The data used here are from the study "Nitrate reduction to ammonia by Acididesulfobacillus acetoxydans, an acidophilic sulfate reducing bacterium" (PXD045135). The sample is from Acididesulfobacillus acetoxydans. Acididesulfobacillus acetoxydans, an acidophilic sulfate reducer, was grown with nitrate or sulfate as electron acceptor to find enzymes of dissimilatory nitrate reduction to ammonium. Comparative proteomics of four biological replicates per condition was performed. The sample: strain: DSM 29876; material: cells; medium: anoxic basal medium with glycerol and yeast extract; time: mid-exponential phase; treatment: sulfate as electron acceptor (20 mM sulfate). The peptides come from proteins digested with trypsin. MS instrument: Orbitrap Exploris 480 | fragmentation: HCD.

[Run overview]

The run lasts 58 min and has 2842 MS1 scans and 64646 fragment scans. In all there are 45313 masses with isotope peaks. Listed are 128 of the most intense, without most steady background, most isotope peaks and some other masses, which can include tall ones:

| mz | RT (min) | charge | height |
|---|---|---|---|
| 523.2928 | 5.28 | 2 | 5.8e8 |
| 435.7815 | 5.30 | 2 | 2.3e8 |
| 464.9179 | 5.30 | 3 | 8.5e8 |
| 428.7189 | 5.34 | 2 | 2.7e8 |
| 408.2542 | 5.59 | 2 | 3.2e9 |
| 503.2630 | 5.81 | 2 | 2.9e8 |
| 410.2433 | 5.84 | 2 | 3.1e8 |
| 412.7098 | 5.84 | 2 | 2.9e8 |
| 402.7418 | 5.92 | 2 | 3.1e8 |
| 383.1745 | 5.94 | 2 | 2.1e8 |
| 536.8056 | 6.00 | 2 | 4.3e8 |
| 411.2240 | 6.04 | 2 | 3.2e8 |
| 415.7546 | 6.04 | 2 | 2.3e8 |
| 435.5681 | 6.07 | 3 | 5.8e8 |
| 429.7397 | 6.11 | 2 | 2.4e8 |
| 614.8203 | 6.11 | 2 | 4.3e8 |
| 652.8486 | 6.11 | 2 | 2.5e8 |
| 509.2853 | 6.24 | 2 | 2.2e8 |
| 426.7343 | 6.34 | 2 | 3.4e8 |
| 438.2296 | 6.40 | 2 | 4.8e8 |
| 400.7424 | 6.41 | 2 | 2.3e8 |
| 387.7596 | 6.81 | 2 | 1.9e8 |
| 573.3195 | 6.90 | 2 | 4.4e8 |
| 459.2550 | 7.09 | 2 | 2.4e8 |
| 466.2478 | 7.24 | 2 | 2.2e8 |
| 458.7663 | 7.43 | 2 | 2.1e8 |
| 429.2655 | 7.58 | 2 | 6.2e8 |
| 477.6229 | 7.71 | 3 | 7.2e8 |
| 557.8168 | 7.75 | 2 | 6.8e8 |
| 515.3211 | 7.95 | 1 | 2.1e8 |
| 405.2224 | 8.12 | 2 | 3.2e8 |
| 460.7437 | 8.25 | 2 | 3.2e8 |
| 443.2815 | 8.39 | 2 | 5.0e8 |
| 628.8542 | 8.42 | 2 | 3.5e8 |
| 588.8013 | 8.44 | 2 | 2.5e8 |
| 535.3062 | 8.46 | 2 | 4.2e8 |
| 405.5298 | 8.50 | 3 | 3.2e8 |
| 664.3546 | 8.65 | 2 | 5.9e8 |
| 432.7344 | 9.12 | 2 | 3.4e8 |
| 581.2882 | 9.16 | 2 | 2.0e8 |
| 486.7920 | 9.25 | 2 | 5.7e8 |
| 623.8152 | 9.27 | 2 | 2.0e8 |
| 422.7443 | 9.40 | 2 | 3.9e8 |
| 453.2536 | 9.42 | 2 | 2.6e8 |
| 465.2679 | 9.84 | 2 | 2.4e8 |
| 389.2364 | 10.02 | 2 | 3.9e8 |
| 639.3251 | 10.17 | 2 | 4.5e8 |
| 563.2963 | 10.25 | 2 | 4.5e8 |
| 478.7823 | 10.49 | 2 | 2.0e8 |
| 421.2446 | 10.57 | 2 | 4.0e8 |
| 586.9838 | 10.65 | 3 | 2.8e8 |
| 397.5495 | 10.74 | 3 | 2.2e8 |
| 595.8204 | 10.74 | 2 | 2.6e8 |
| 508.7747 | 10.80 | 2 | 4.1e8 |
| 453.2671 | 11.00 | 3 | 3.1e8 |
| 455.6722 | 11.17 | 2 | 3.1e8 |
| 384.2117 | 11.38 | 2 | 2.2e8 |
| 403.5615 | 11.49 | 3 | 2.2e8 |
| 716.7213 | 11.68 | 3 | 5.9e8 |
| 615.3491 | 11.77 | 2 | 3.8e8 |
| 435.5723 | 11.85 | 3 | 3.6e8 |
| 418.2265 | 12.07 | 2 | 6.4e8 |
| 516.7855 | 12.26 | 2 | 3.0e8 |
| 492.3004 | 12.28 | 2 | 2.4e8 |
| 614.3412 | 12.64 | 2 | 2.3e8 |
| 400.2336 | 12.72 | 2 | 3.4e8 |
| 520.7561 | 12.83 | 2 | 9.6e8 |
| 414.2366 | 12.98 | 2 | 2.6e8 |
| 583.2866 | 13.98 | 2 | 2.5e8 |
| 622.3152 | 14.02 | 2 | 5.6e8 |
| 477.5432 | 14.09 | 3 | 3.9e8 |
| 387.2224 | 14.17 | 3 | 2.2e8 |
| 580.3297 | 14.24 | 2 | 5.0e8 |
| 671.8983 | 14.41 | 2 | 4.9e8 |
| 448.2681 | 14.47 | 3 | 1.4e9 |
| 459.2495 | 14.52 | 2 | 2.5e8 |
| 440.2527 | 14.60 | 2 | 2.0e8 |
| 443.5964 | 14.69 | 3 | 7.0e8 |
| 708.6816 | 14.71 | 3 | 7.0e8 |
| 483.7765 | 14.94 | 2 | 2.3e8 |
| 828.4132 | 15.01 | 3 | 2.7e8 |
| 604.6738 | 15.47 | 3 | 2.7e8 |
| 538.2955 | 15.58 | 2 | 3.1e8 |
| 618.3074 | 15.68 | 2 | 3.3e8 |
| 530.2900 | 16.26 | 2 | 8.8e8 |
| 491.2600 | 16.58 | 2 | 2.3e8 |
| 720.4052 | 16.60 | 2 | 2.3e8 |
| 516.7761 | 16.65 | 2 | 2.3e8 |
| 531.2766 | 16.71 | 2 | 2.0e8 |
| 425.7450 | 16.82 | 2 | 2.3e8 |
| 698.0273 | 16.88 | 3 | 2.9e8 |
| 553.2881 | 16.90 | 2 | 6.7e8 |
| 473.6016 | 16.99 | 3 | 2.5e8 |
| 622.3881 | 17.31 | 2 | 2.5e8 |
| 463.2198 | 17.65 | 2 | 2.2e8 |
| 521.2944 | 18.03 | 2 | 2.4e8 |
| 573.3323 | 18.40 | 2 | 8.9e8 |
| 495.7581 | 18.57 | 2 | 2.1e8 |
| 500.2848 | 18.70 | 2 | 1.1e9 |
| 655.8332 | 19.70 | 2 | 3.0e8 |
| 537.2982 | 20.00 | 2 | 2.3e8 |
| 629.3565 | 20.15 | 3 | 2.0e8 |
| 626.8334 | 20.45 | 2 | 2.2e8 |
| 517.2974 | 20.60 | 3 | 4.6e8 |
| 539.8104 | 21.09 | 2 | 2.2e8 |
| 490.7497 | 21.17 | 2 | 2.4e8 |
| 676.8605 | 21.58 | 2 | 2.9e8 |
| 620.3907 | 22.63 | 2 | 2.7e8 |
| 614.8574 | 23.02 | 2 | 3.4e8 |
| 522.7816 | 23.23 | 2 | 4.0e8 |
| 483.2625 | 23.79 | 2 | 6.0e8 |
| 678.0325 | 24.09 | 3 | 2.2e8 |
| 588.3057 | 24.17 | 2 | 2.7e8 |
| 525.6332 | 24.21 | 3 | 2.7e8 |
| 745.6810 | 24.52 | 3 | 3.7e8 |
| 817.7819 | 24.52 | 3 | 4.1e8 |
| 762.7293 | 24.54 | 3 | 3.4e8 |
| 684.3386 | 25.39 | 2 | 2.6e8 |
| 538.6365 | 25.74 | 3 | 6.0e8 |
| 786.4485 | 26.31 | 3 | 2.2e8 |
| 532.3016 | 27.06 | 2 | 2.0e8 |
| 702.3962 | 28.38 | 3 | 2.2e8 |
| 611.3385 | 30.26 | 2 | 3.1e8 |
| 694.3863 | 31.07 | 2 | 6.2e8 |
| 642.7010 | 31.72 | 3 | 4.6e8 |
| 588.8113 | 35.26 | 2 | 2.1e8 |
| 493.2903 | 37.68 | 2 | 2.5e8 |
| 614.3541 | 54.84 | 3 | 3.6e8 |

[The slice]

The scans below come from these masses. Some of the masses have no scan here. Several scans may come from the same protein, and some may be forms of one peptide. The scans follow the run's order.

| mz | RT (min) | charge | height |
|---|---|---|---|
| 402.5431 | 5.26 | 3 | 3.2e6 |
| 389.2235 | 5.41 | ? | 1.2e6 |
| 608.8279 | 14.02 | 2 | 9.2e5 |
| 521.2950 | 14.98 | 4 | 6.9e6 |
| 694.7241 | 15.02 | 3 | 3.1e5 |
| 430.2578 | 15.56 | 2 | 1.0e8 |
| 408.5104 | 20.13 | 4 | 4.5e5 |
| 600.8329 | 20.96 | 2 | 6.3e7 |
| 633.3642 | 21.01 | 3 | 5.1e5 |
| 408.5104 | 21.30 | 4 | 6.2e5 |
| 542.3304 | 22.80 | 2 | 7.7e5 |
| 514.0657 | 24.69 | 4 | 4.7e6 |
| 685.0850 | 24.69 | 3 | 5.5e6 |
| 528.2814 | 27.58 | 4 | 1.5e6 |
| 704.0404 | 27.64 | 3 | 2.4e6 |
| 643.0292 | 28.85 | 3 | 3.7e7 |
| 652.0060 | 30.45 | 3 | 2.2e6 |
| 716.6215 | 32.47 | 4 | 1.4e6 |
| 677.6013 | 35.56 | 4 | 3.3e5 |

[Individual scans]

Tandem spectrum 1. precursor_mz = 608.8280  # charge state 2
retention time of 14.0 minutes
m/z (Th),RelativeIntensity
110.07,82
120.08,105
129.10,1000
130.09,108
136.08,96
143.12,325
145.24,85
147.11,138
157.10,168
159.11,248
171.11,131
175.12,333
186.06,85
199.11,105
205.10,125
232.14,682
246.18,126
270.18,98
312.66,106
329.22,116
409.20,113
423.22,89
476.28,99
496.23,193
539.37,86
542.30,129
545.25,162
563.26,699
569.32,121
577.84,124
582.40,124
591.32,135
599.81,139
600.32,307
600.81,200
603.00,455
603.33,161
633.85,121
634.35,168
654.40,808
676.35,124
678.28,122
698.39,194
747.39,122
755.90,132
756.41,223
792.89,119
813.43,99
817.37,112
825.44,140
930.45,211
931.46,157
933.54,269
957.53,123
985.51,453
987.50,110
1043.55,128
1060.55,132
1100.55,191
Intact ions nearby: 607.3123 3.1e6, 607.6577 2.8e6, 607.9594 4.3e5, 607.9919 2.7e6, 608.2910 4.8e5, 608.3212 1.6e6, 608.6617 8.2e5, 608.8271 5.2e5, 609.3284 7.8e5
Peak annotations: 175.12 y1, 232.14 y2, 563.26 y4, 678.28 y5, 1060.55 y8, 157.10 b2, 270.18 b3, 539.37 b5, 654.40 b6, 985.51 b8, 545.25 y4-H2O, 817.37 y6-NH3, 930.45 y7-NH3, 1043.55 y8-NH3, 1100.55 y9-NH3, 129.10 a2, 599.81 prec-H2O 2+, 600.32 prec-NH3 2+, 143.12 int GI-CO, 171.11 int GI
Plausible peptides:
1. VGIIRDW(+15.99)EGR, probability 75%
Protein: Small ribosomal subunit protein uS3 (rpsC, A0A8S0XVA3), if the peptide is right

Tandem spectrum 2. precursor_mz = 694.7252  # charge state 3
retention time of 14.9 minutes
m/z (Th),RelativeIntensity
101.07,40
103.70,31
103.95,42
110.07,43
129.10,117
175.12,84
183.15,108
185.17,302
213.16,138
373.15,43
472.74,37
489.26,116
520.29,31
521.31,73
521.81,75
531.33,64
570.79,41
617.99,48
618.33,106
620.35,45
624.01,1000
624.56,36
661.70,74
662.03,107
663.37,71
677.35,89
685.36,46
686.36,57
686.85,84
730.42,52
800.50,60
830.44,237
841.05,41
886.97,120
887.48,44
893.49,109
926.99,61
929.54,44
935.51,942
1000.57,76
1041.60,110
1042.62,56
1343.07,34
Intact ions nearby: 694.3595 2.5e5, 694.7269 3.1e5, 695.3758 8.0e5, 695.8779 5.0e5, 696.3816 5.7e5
Peak annotations: 175.12 y1, 531.33 y5, 730.42 y7, 893.49 y8, 830.44 y14 2+, 886.97 y15 2+, 935.51 y16 2+, 624.01 y16 3+, 661.70 y17 3+, 213.16 b2, 926.99 y16-NH3 2+, 185.17 a2, 101.07 imm Q, 110.07 imm H, 662.03 y17 3+ 13C
Plausible peptides:
1. VLPISERHEKYAQSVVAR, probability 90%
Protein: Threonine--tRNA ligase (thrS, A0A8S0Y1T8)

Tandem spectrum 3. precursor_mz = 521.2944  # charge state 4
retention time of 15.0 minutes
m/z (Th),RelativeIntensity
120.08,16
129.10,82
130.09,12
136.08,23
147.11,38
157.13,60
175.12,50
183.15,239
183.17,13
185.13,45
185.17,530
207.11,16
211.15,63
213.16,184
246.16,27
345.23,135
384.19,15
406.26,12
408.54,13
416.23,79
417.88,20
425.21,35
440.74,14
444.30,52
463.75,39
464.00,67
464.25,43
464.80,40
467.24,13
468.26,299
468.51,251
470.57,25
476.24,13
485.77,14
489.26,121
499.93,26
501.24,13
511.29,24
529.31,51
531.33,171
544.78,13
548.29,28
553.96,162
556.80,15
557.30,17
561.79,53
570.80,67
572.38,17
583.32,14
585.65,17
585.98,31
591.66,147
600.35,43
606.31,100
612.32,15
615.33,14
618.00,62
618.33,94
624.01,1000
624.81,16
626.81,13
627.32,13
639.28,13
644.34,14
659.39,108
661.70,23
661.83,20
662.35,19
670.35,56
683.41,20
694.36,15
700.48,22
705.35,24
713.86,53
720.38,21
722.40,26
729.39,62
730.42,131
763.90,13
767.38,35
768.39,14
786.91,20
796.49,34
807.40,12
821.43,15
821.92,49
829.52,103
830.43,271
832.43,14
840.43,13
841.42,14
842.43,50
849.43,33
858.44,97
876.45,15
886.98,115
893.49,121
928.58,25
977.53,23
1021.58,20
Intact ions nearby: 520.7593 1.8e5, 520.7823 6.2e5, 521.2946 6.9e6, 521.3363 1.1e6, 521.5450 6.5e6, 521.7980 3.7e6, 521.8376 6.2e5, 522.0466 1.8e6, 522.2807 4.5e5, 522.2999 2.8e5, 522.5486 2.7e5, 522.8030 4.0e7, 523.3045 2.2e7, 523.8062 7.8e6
Same neutral mass as scan 2, in a different charge state and at about the same time. Shared peaks include scan 2's y1, y5, y7, y8, y14 2+, y15 2+, y16 3+ and y17 3+.
Peak annotations: 175.12 y1, 246.16 y2, 345.23 y3, 444.30 y4, 531.33 y5, 659.39 y6, 730.42 y7, 893.49 y8, 1021.58 y9, 511.29 y9 2+, 644.34 y11 2+, 722.40 y12 2+, 830.43 y14 2+, 553.96 y14 3+, 886.98 y15 2+, 591.66 y15 3+, 624.01 y16 3+, 468.26 y16 4+, 661.70 y17 3+, 213.16 b2, 821.43 y14-H2O 2+, 821.92 y14-NH3 2+, 185.17 a2, 183.15 int LP-CO, 211.15 int LP, 583.32 int PISER, 720.38 int PISERH, 136.08 imm Y, 468.51 y16 4+ 13C
Plausible peptides:
1. VLPISERHEKYAQSVVAR, probability 99%
Protein: Threonine--tRNA ligase (thrS, A0A8S0Y1T8)

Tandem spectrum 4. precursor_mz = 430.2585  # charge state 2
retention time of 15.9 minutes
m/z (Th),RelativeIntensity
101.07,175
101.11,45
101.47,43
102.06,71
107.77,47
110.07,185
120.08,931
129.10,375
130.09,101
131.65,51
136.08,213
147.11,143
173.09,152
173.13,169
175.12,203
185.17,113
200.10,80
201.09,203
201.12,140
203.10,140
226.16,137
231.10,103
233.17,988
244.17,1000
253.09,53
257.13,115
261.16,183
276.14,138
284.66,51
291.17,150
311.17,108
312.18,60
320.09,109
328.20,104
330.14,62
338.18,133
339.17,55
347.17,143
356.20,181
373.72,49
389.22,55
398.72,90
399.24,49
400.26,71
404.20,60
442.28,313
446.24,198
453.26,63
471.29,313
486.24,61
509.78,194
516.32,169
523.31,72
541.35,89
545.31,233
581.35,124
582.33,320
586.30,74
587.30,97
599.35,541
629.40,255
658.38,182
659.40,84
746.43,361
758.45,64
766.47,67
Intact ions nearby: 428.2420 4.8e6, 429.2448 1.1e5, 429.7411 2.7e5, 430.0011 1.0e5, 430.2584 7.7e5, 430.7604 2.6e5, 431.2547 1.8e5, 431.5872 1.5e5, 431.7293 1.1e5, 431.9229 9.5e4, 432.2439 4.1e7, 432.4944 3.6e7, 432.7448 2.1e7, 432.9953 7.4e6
Peak annotations: 147.11 y1, 244.17 y2, 400.26 y4, 471.29 y5, 599.35 y6, 746.43 y7, 373.72 y7 2+, 261.16 b2, 389.22 b3, 129.10 y1-H2O, 130.09 y1-NH3, 226.16 y2-H2O, 582.33 y6-NH3, 233.17 a2, 200.10 int QA, 257.13 int QAG, 276.14 int FQ, 356.20 int QAGV, 404.20 int FQAG, 101.07 imm Q, 101.11 imm K, 120.08 imm F
Plausible peptides:
1. LFQAGVPK, probability 99%
Protein: Small ribosomal subunit protein uS3 (rpsC, A0A8S0XVA3)

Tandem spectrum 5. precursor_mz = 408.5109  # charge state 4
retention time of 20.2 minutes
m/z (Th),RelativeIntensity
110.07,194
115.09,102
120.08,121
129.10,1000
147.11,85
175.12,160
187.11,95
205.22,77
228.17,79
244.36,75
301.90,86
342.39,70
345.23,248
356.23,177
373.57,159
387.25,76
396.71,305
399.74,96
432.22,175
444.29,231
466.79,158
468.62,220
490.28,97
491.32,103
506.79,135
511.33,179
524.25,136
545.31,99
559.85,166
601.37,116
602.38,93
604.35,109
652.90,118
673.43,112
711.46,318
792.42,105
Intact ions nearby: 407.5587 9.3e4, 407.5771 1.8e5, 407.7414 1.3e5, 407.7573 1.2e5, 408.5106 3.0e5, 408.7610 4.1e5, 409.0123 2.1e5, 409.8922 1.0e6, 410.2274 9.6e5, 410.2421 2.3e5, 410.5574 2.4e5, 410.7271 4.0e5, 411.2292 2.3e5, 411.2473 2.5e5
Peak annotations: 175.12 y1, 345.23 y3, 444.29 y4, 711.46 y7, 356.23 y7 2+, 491.32 y10 2+, 559.85 y11 2+, 373.57 y11 3+, 652.90 y13 2+, 468.62 y14 3+, 511.33 y15 3+, 228.17 b2, 187.11 int VS, 110.07 imm H
Plausible peptides:
1. VKVSVHAAKPGIVIGR, probability 99%
Protein: Small ribosomal subunit protein uS3 (rpsC, A0A8S0XVA3)

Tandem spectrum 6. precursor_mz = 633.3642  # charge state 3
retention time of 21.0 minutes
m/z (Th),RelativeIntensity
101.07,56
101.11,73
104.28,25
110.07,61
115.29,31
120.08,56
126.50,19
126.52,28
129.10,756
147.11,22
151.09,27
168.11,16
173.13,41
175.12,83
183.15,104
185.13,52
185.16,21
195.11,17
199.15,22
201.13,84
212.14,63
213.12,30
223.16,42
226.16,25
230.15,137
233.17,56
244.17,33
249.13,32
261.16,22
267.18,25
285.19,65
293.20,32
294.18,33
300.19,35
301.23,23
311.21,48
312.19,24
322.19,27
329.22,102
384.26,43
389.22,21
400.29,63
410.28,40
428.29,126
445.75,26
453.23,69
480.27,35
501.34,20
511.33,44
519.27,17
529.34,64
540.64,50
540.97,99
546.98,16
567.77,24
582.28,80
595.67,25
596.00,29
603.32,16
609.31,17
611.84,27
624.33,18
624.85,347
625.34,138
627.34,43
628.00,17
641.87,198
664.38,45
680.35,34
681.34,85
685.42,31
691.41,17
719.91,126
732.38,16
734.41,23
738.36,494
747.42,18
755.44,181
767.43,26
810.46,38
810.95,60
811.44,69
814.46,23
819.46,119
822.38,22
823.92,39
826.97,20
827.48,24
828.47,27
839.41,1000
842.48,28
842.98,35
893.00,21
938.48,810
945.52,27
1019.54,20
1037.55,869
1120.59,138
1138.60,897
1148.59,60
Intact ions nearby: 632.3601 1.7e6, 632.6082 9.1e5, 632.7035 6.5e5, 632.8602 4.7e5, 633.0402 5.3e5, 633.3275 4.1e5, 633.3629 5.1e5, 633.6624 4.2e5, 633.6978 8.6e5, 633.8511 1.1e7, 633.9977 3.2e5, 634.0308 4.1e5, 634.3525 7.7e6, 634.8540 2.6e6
Compared with scan 4, the neutral mass is about 1038.57 Da heavier. Shared peaks include scan 4's b2 and b3. Moved by the same mass, divided by the ion's charge: scan 4's y7 2+ to 893.00 (y16 2+ here).
Peak annotations: 175.12 y1, 641.87 y11 2+, 691.41 y12 2+, 719.91 y13 2+, 755.44 y14 2+, 819.46 y15 2+, 893.00 y16 2+, 595.67 y16 3+, 261.16 b2, 389.22 b3, 734.41 b13 2+, 811.44 y7-H2O, 810.46 y15-H2O 2+, 810.95 y15-NH3 2+, 233.17 a2, 627.34 prec-H2O 3+, 101.07 imm Q, 101.11 imm K, 120.08 imm F
Plausible peptides:
1. LFQAGVPKVEIERAANR, probability 90%
Protein: Small ribosomal subunit protein uS3 (rpsC, A0A8S0XVA3)
Likely interfering peptide: KTVVTGVEMFR [z=2] - 230.15 b2, 322.19 y2, 329.22 b3, 428.29 b4, 453.23 y3, 529.34 b5, 582.28 y4, 681.34 y5, 685.42 b7, 738.36 y6, 839.41 y7, 938.48 y8, 945.52 b9, 1037.55 y9, 1138.60 y10

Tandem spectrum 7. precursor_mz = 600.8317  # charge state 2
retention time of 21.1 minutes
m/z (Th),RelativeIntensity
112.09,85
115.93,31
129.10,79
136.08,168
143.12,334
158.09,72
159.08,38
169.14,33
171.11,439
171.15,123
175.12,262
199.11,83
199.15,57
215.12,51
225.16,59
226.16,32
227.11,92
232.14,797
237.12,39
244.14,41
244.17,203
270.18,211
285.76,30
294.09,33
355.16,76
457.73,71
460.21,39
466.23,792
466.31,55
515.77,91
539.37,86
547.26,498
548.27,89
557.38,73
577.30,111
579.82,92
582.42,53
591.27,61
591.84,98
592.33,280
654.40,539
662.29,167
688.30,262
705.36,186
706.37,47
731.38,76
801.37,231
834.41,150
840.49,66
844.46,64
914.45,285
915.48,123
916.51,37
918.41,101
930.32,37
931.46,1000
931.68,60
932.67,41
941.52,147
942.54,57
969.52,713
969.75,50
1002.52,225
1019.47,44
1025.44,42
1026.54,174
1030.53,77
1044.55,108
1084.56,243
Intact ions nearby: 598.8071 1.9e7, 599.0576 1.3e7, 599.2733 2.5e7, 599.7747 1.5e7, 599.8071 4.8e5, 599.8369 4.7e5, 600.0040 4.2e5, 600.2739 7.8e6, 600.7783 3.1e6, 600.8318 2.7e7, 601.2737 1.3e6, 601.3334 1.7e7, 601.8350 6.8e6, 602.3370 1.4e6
Peak annotations: 175.12 y1, 232.14 y2, 547.26 y4, 662.29 y5, 1044.55 y8, 270.18 b3, 539.37 b5, 654.40 b6, 840.49 b7, 969.52 b8, 1026.54 b9, 158.09 y1-NH3, 215.12 y2-NH3, 801.37 y6-NH3, 914.45 y7-NH3, 457.73 y7-NH3 2+, 1084.56 y9-NH3, 129.10 a2, 592.33 prec-NH3 2+, 112.09 imm R-NH3
Plausible peptides:
1. VGIIRDWEGR, probability 99%
Protein: Small ribosomal subunit protein uS3 (rpsC, A0A8S0XVA3)
Likely interfering peptide: GIVPEQGFEPK [z=2] - 171.11 b2, 244.17 y2, 577.30 y5, 705.36 y6, 834.41 y7, 931.46 y8, 1030.53 y9

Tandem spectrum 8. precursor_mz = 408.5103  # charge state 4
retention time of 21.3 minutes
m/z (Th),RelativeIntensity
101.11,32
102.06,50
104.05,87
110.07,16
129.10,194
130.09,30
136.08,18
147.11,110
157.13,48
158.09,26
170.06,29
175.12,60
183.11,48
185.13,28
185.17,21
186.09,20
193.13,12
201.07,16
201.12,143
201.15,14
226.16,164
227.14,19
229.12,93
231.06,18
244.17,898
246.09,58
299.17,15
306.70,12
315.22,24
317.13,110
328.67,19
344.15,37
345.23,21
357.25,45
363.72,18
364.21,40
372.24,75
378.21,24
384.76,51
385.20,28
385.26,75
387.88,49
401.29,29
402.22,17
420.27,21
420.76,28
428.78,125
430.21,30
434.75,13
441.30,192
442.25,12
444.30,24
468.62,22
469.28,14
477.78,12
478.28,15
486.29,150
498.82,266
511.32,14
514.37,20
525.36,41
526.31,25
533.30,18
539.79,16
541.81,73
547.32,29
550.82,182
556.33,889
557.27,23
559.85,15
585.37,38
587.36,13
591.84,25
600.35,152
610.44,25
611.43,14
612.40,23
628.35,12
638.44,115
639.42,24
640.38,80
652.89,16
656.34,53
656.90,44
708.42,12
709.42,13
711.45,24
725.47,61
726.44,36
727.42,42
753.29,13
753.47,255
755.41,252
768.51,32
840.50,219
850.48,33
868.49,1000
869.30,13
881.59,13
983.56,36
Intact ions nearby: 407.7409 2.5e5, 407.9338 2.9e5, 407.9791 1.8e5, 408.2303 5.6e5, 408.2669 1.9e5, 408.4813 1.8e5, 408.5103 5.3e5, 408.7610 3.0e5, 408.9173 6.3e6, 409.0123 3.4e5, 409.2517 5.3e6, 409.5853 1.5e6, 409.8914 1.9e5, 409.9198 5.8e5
Same precursor as scan 5. The peaks in common include scan 5's y1, y3, y4, y7, y11 2+, y13 2+, y14 3+ and y15 3+.
Peak annotations: 175.12 y1, 345.23 y3, 444.30 y4, 711.45 y7, 559.85 y11 2+, 652.89 y13 2+, 468.62 y14 3+, 511.32 y15 3+, 158.09 y1-NH3, 101.11 imm K, 110.07 imm H
Plausible peptides:
1. VKVSVHAAKPGIVIGR, probability 90%
Protein: Small ribosomal subunit protein uS3 (rpsC, A0A8S0XVA3)
Likely interfering peptide: IDDLGRVVIPK [z=3] - 147.11 y1, 229.12 b2, 244.17 y2, 344.15 b3, 357.25 y3, 768.51 y7, 868.49 b8, 881.59 y8

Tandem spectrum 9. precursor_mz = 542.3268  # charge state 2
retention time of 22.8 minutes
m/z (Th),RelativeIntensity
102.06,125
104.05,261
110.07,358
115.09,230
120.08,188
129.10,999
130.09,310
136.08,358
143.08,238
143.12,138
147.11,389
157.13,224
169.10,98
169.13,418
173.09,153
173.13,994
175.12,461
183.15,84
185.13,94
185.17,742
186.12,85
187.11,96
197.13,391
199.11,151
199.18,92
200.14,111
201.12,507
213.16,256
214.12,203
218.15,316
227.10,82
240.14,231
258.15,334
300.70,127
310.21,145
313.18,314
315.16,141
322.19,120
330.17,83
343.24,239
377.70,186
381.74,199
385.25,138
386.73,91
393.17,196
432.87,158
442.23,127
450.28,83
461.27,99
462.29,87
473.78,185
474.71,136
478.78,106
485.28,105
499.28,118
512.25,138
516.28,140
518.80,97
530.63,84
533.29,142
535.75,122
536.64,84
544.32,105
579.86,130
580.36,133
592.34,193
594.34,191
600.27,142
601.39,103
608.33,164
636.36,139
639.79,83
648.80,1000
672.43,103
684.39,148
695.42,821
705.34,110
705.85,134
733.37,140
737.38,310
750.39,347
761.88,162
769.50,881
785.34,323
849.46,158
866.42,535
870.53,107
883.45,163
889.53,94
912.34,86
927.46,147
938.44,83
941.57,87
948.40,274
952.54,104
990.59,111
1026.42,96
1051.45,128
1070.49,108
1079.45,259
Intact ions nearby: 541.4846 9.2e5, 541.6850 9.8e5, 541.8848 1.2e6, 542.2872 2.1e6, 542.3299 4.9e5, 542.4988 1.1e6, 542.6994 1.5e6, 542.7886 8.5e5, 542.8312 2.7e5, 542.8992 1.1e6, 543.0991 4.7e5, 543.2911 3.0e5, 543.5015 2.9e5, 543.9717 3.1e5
Peak annotations: 175.12 y1, 601.39 y5, 672.43 y6, 769.50 y7, 385.25 y7 2+, 870.53 y8, 941.57 y9, 143.08 b2, 214.12 b3, 315.16 b4, 462.29 y9-H2O 2+, 115.09 a2, 186.12 a3
Plausible peptides:
1. AAATPATVLLR, probability 90%
Protein: RNA polymerase sigma factor 54 interaction domain protein (DEACI_2528, A0A8S0WPQ9)

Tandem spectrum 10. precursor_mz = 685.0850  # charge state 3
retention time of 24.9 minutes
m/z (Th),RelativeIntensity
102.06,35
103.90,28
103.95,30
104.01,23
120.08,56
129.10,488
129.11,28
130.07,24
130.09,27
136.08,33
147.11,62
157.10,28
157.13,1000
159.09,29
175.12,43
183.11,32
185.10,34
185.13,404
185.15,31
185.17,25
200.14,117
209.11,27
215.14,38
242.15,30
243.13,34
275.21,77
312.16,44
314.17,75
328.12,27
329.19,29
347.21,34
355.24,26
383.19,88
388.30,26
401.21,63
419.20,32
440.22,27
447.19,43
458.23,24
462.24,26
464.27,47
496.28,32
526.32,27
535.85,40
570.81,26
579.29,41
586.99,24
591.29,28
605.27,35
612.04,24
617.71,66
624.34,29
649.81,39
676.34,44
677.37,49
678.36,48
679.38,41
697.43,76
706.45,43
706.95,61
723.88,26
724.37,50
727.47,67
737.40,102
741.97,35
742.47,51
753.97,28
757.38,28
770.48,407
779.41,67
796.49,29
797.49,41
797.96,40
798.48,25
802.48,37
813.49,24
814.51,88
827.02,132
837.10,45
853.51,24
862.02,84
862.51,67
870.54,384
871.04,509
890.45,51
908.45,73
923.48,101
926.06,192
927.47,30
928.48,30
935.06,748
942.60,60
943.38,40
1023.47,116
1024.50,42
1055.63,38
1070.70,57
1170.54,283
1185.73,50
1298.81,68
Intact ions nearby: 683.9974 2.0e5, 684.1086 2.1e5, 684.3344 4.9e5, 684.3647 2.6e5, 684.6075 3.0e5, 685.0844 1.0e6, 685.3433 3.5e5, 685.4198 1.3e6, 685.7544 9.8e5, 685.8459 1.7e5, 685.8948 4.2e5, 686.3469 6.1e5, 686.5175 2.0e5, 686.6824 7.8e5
Peak annotations: 147.11 y1, 275.21 y2, 388.30 y3, 727.47 y6, 814.51 y7, 942.60 y8, 1070.70 y9, 535.85 y9 2+, 1185.73 y10, 1298.81 y11, 706.45 y12 2+, 741.97 y13 2+, 770.48 y14 2+, 827.02 y15 2+, 870.54 y16 2+, 935.06 y17 2+, 185.13 b2, 314.17 b3, 401.21 b4, 129.10 y1-H2O, 130.09 y1-NH3, 355.24 y6-H2O 2+, 796.49 y7-H2O, 797.49 y7-NH3, 862.02 y16-NH3 2+, 926.06 y17-H2O 2+, 383.19 b4-H2O, 496.28 b5-H2O, 624.34 b7-H2O, 157.13 a2, 157.10 int SP-CO, 185.10 int SP, 215.14 int IE-CO, 242.15 int IGA, 243.13 int IE, 102.06 imm E, 706.95 y12 2+ 13C, 742.47 y13 2+ 13C, 871.04 y16 2+ 13C
Plausible peptides:
1. AIESIGAILDKKSPELLKK, probability 99%
Protein: RsbT co-antagonist protein RsbRD, N-terminal domain (DEACI_0671, A0A8S0WED7)
Likely interfering peptide: AKFDETVDAAFR [z=2] - 175.12 y1, 200.14 b2, 347.21 b3, 462.24 b4, 464.27 y4, 579.29 y5, 591.29 b5, 678.36 y6, 779.41 y7, 908.45 y8, 1170.54 y10

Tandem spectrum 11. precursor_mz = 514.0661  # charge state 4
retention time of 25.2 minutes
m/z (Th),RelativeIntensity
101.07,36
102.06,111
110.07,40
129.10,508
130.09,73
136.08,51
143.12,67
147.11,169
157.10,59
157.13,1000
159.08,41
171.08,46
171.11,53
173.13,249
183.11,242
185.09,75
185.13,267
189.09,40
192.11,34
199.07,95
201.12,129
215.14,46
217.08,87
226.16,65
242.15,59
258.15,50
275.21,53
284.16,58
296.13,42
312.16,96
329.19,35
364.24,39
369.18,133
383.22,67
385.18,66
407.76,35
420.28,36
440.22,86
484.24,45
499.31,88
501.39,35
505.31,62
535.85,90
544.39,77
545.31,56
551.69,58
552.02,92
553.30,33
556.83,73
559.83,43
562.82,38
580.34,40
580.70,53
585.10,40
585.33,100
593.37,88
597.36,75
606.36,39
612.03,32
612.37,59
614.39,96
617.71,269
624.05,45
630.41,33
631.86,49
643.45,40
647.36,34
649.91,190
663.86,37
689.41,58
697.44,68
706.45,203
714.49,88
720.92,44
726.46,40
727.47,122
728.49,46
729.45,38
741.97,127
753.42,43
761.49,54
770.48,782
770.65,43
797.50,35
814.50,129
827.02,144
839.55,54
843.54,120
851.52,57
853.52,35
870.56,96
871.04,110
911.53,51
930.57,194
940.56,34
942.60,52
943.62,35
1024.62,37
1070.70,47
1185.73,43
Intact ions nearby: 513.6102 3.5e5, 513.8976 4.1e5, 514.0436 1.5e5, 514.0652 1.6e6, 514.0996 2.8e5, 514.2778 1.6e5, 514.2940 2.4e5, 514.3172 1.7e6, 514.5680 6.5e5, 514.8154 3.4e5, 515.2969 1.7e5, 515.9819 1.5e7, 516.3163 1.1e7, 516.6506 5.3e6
The same neutral mass as scan 10, in a different charge state and at about the same time. The peaks in common include scan 10's y9, y9 2+, y10, y12 2+, y13 2+, y14 2+, y15 2+ and y16 2+.
Peak annotations: 147.11 y1, 275.21 y2, 501.39 y4, 727.47 y6, 364.24 y6 2+, 814.50 y7, 407.76 y7 2+, 942.60 y8, 1070.70 y9, 535.85 y9 2+, 1185.73 y10, 593.37 y10 2+, 649.91 y11 2+, 706.45 y12 2+, 741.97 y13 2+, 770.48 y14 2+, 827.02 y15 2+, 551.69 y15 3+, 870.56 y16 2+, 580.70 y16 3+, 185.13 b2, 129.10 y1-H2O, 130.09 y1-NH3, 697.44 y12-H2O 2+, 761.49 y14-H2O 2+, 553.30 b6-H2O, 157.13 a2, 143.12 int IG-CO, 157.10 int SP-CO, 171.11 int IG, 173.13 int SI-CO, 183.11 int SI-H2O, 185.09 int SP, 189.09 int ES-CO, 199.07 int ES-H2O, 201.12 int SI, 217.08 int ES, 242.15 int IGA, 258.15 int SIG, 329.19 int SIGA, 102.06 imm E, 552.02 y15 3+ 13C
Plausible peptides:
1. AIESIGAILDKKSPELLKK, probability 99%
Protein: RsbT co-antagonist protein RsbRD, N-terminal domain (DEACI_0671, A0A8S0WED7)

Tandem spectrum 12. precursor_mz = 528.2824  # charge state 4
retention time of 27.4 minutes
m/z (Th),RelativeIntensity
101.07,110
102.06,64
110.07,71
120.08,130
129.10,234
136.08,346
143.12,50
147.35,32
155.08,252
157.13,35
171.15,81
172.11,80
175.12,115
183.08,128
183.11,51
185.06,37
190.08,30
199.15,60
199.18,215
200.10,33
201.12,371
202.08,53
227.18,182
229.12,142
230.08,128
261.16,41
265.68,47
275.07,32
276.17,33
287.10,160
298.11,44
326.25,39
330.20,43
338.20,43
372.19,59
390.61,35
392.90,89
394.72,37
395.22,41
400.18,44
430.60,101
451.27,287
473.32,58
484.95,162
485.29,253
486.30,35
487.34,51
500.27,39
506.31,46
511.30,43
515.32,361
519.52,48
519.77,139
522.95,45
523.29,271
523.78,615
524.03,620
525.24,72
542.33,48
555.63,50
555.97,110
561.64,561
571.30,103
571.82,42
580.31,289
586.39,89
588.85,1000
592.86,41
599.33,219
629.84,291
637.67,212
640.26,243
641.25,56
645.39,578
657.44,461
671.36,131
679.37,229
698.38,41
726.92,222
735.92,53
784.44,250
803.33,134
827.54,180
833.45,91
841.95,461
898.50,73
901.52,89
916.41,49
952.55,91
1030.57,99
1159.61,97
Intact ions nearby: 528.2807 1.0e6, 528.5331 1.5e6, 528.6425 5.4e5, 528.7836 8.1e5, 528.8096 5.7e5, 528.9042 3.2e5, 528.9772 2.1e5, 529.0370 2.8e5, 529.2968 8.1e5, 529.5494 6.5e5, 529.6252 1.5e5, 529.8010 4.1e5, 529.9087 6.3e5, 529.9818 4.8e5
Peak annotations: 175.12 y1, 265.68 y4 2+, 330.20 y5 2+, 394.72 y6 2+, 901.52 y7, 451.27 y7 2+, 515.32 y8 2+, 588.85 y9 2+, 392.90 y9 3+, 645.39 y10 2+, 430.60 y10 3+, 726.92 y11 2+, 484.95 y11 3+, 784.44 y12 2+, 523.29 y12 3+, 841.95 y13 2+, 561.64 y13 3+, 898.50 y14 2+, 599.33 y14 3+, 637.67 y15 3+, 200.10 b2, 506.31 y8-H2O 2+, 833.45 y13-NH3 2+, 183.08 b2-NH3, 298.11 b3-NH3, 525.24 b5-H2O, 640.26 b6-H2O, 641.25 b6-NH3, 803.33 b7-H2O, 916.41 b8-H2O, 101.07 a1, 172.11 a2, 523.78 prec-H2O 4+, 524.03 prec-NH3 4+, 201.12 int DL-CO, 229.12 int DL, 276.17 int FK, 485.29 int EAKR, 102.06 imm E, 120.08 imm F, 136.08 imm Y
Plausible peptides:
1. QADLDDYLFKLEEAKRR, probability 99%
Protein: Threonine--tRNA ligase (thrS, A0A8S0Y1T8)
Likely interfering peptide: NDGIAILVGGK [z=2] - 230.08 b2, 261.16 y3, 287.10 b3, 400.18 b4, 586.39 y6, 657.44 y7, 827.54 y9

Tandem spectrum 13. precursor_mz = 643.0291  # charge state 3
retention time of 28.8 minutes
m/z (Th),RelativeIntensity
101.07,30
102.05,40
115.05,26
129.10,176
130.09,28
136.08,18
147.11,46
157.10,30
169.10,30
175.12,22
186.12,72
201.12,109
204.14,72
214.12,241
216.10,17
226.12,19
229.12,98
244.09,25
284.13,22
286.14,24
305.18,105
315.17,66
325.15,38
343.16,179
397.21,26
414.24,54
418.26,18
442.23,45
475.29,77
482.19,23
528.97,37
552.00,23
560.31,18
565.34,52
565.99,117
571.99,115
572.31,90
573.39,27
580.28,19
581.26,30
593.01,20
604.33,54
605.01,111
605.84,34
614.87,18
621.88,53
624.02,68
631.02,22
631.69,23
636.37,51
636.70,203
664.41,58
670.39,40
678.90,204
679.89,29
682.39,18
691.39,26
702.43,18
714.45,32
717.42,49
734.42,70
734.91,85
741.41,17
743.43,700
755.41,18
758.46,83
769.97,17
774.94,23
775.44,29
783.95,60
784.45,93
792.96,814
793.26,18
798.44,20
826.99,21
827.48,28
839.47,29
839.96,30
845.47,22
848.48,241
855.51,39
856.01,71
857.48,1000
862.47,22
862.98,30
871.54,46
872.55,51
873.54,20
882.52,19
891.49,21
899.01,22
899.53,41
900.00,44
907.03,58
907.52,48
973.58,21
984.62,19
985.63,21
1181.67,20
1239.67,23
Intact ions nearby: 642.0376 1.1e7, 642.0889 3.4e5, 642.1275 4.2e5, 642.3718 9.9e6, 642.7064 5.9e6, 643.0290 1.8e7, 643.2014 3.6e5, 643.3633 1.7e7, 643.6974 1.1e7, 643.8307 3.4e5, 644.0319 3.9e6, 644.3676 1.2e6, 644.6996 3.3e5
Peak annotations: 147.11 y1, 204.14 y2, 305.18 y3, 418.26 y4, 475.29 y5, 604.33 y6, 717.42 y7, 845.47 y8, 973.58 y9, 565.34 y10 2+, 621.88 y11 2+, 678.90 y12 2+, 743.43 y13 2+, 792.96 y14 2+, 857.48 y15 2+, 571.99 y15 3+, 907.03 y16 2+, 605.01 y16 3+, 624.02 y17 3+, 115.05 b2, 214.12 b3, 343.16 b4, 442.23 b5, 605.84 b11 2+, 755.41 b14 2+, 862.47 b16 2+, 129.10 y1-H2O, 130.09 y1-NH3, 201.12 y4-NH3 2+, 414.24 y8-H2O 2+, 670.39 y12-NH3 2+, 734.42 y13-H2O 2+, 734.91 y13-NH3 2+, 783.95 y14-H2O 2+, 784.45 y14-NH3 2+, 848.48 y15-H2O 2+, 325.15 b4-H2O, 186.12 a3, 315.17 a4, 157.10 int GV, 216.10 int EN-CO, 229.12 int VE, 244.09 int EN, 286.14 int GVE, 101.07 imm Q, 102.05 imm E, 862.98 b16 2+ 13C
Plausible peptides:
1. GGVEVENLRKQLEGLTGK, probability 99%
Protein: Small ribosomal subunit protein uS3 (rpsC, A0A8S0XVA3)

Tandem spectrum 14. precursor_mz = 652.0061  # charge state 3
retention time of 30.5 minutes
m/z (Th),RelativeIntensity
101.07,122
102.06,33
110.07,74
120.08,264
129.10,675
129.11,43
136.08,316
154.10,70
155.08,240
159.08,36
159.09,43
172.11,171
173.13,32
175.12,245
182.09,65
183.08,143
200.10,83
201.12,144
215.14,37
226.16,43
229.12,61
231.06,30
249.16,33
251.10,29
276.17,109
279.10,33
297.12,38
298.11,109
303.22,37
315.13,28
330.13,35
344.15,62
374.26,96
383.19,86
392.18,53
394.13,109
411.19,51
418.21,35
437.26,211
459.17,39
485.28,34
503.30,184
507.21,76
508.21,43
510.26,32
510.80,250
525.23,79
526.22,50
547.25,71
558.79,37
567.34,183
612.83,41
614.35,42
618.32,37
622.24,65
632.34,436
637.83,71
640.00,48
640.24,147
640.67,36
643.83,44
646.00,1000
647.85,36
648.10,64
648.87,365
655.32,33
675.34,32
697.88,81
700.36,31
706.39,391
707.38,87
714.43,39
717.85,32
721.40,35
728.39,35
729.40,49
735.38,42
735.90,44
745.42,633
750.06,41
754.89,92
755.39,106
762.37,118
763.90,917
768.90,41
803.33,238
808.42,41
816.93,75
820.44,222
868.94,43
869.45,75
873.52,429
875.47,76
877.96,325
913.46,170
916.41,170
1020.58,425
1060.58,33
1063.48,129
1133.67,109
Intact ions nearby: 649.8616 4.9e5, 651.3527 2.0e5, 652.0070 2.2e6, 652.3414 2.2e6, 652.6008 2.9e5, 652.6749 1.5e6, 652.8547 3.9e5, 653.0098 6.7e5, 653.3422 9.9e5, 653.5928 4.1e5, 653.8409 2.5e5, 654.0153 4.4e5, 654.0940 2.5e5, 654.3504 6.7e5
Relative to scan 12, this peptide measures about 156.10 Da lighter. The peaks in common include that scan's b2 and y1. Moved by the same mass, divided by the ion's charge: scan 12's y7 to 745.42 (y6 here), y8 2+ to 437.26 (y7 2+ here), y9 2+ to 510.80 (y8 2+ here), y10 2+ to 567.34 (y9 2+ here), y11 2+ to 648.87 (y10 2+ here).
Peak annotations: 175.12 y1, 303.22 y2, 374.26 y3, 503.30 y4, 632.34 y5, 745.42 y6, 873.52 y7, 437.26 y7 2+, 1020.58 y8, 510.80 y8 2+, 1133.67 y9, 567.34 y9 2+, 648.87 y10 2+, 706.39 y11 2+, 763.90 y12 2+, 820.44 y13 2+, 877.96 y14 2+, 200.10 b2, 315.13 b3, 728.39 y6-NH3, 697.88 y11-NH3 2+, 754.89 y12-H2O 2+, 755.39 y12-NH3 2+, 868.94 y14-H2O 2+, 869.45 y14-NH3 2+, 182.09 b2-H2O, 183.08 b2-NH3, 297.12 b3-H2O, 298.11 b3-NH3, 411.19 b4-NH3, 525.23 b5-H2O, 526.22 b5-NH3, 803.33 b7-H2O, 916.41 b8-H2O, 1063.48 b9-H2O, 717.85 b12-NH3 2+, 101.07 a1, 172.11 a2, 646.00 prec-H2O 3+, 201.12 int DL-CO, 229.12 int DL, 231.06 int DD, 251.10 int DY-CO, 276.17 int FK, 279.10 int DY, 330.13 int EEA, 344.15 int DLD, 392.18 int DYL, 394.13 int DDY, 459.17 int DLDD, 507.21 int LDDY, 102.06 imm E, 120.08 imm F, 129.11 imm R, 136.08 imm Y
Plausible peptides:
1. QADLDDYLFKLEEAKR, probability 99%
Protein: Threonine--tRNA ligase (thrS, A0A8S0Y1T8)
Likely interfering peptide: TGSIKPHTKFSGEVYVLSKEEGGR [z=4] - 159.08 b2, 418.21 y4, 547.25 y5, 675.34 y6, 721.40 b7, 875.47 y8

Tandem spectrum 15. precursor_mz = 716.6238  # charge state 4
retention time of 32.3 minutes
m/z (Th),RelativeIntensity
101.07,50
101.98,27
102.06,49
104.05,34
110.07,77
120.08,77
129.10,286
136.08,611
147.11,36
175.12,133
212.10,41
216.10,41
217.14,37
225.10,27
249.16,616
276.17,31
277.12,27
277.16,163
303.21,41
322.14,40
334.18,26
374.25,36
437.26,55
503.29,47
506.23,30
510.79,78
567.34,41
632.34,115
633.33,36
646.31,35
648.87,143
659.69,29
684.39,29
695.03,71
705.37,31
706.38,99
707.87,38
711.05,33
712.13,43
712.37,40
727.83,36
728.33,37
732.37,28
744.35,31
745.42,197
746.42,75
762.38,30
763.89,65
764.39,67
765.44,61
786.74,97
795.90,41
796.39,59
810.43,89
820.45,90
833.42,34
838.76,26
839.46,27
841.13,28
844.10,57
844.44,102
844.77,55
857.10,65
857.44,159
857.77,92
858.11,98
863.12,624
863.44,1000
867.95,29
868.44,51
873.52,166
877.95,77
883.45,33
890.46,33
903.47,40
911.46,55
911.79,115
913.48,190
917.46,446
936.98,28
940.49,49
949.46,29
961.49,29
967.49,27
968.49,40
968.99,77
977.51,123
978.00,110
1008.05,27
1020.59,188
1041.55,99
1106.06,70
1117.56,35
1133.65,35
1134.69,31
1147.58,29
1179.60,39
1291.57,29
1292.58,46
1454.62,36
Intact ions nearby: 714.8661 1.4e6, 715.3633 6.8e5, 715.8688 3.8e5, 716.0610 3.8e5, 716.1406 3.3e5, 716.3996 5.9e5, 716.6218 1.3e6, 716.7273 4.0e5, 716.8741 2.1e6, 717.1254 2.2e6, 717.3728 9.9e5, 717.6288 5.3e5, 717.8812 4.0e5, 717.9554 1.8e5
Relative to scan 14, this peptide measures about 909.47 Da heavier. Shared peaks include scan 14's y8 2+, y9, y9 2+, y10 2+, y11 2+, y12 2+, y13 2+ and y14 2+.
Peak annotations: 175.12 y1, 303.21 y2, 374.25 y3, 503.29 y4, 632.34 y5, 745.42 y6, 873.52 y7, 437.26 y7 2+, 1020.59 y8, 510.79 y8 2+, 1133.65 y9, 567.34 y9 2+, 648.87 y10 2+, 706.38 y11 2+, 763.89 y12 2+, 820.45 y13 2+, 877.95 y14 2+, 913.48 y15 2+, 977.51 y16 2+, 1041.55 y17 2+, 1106.06 y18 2+, 1179.60 y19 2+, 786.74 y19 3+, 810.43 y20 3+, 844.10 y21 3+, 863.12 y22 3+, 917.46 y23 3+, 277.16 b2, 334.18 b3, 968.49 y16-H2O 2+, 968.99 y16-NH3 2+, 249.16 a2, 712.13 prec-H2O 4+, 712.37 prec-NH3 4+, 276.17 int FK, 277.12 int FE, 322.14 int YGT, 101.07 imm Q, 102.06 imm E, 120.08 imm F, 136.08 imm Y
Plausible peptides:
1. IYGTAFEKQADLDDYLFKLEEAKR, probability 99%
Protein: Threonine--tRNA ligase (thrS, A0A8S0Y1T8)

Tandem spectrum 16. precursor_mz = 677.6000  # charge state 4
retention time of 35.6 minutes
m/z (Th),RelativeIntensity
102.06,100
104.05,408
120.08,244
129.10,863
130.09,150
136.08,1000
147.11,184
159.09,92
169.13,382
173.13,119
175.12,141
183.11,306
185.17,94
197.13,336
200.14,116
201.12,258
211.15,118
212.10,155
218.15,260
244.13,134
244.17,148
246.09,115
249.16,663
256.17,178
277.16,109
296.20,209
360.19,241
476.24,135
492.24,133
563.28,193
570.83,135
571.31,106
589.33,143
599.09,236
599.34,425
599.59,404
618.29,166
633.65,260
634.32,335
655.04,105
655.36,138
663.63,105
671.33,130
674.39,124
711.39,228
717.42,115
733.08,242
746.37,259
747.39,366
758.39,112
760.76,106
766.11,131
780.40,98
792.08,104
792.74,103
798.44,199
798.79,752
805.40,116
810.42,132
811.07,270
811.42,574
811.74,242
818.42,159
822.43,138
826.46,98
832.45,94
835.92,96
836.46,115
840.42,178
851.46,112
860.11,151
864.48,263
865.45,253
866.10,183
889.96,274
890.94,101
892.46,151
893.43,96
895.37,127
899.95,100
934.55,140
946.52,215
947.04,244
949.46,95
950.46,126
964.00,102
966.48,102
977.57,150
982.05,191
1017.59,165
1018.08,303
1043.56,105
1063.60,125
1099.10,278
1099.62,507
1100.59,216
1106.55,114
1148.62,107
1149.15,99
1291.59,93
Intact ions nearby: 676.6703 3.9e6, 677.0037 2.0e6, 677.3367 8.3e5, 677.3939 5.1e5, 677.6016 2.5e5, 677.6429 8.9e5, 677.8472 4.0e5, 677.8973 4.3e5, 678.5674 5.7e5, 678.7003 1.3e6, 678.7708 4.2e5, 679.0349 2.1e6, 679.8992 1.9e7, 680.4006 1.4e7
Relative to scan 15, the neutral mass is about 156.10 Da lighter. Shared peaks include that scan's b2. Shifted by that mass: scan 15's y2 to 147.11 (y1 here), y3 to 218.15 (y2 here), y5 to 476.24 (y4 here), y6 to 589.33 (y5 here), y7 to 717.42 (y6 here).
Peak annotations: 147.11 y1, 218.15 y2, 476.24 y4, 589.33 y5, 717.42 y6, 864.48 y7, 977.57 y8, 570.83 y9 2+, 758.39 y19 3+, 792.08 y20 3+, 811.07 y21 3+, 277.16 b2, 129.10 y1-H2O, 130.09 y1-NH3, 200.14 y2-H2O, 201.12 y2-NH3, 571.31 y5-H2O, 890.94 y15-NH3 2+, 892.46 b8-H2O, 893.43 b8-NH3, 249.16 a2, 102.06 imm E, 120.08 imm F, 136.08 imm Y
Plausible peptides:
1. IYGTAFEKQADLDDYLFKLEEAK, probability 99%
Protein: Threonine--tRNA ligase (thrS, A0A8S0Y1T8)

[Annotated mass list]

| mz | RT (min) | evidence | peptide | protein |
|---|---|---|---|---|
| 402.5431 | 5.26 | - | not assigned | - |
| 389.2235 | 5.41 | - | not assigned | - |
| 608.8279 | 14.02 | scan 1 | VGIIRDW(+15.99)EGR (uncertain) | rpsC, if the peptide is right |
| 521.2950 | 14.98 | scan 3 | VLPISERHEKYAQSVVAR | thrS |
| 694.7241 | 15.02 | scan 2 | VLPISERHEKYAQSVVAR | thrS |
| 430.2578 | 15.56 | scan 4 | LFQAGVPK | rpsC |
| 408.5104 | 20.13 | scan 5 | VKVSVHAAKPGIVIGR | rpsC |
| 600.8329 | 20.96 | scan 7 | VGIIRDWEGR | rpsC |
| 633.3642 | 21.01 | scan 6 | LFQAGVPKVEIERAANR | rpsC |
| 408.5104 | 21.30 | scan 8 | VKVSVHAAKPGIVIGR | rpsC |
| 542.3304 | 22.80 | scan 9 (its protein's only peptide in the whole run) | AAATPATVLLR | RNA polymerase sigma factor 54 interaction domain protein (A0A8S0WPQ9) (rests on one peptide) |
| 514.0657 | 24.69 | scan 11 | AIESIGAILDKKSPELLKK | RsbT co-antagonist protein RsbRD, N-terminal domain (A0A8S0WED7) |
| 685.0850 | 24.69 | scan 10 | AIESIGAILDKKSPELLKK | RsbT co-antagonist protein RsbRD, N-terminal domain (A0A8S0WED7) |
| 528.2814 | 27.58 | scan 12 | QADLDDYLFKLEEAKRR | thrS |
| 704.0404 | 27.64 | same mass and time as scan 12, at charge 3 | QADLDDYLFKLEEAKRR | thrS |
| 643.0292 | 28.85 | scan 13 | GGVEVENLRKQLEGLTGK | rpsC |
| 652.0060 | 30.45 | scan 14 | QADLDDYLFKLEEAKR | thrS |
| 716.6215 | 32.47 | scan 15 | IYGTAFEKQADLDDYLFKLEEAKR | thrS |
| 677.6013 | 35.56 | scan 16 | IYGTAFEKQADLDDYLFKLEEAK | thrS |

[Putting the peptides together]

- Scans 2, 3, 12, 14, 15 and 16: 5 peptides of Threonine--tRNA ligase (thrS, A0A8S0Y1T8). These scans cover residues 217-241 and 542-559 of its 644 residues.
- Scans 4, 5, 6, 7, 8 and 13: 5 peptides of Small ribosomal subunit protein uS3 (rpsC, A0A8S0XVA3). These scans cover residues 12-21 and 46-96 of its 219 residues. Scan 1 may belong here too.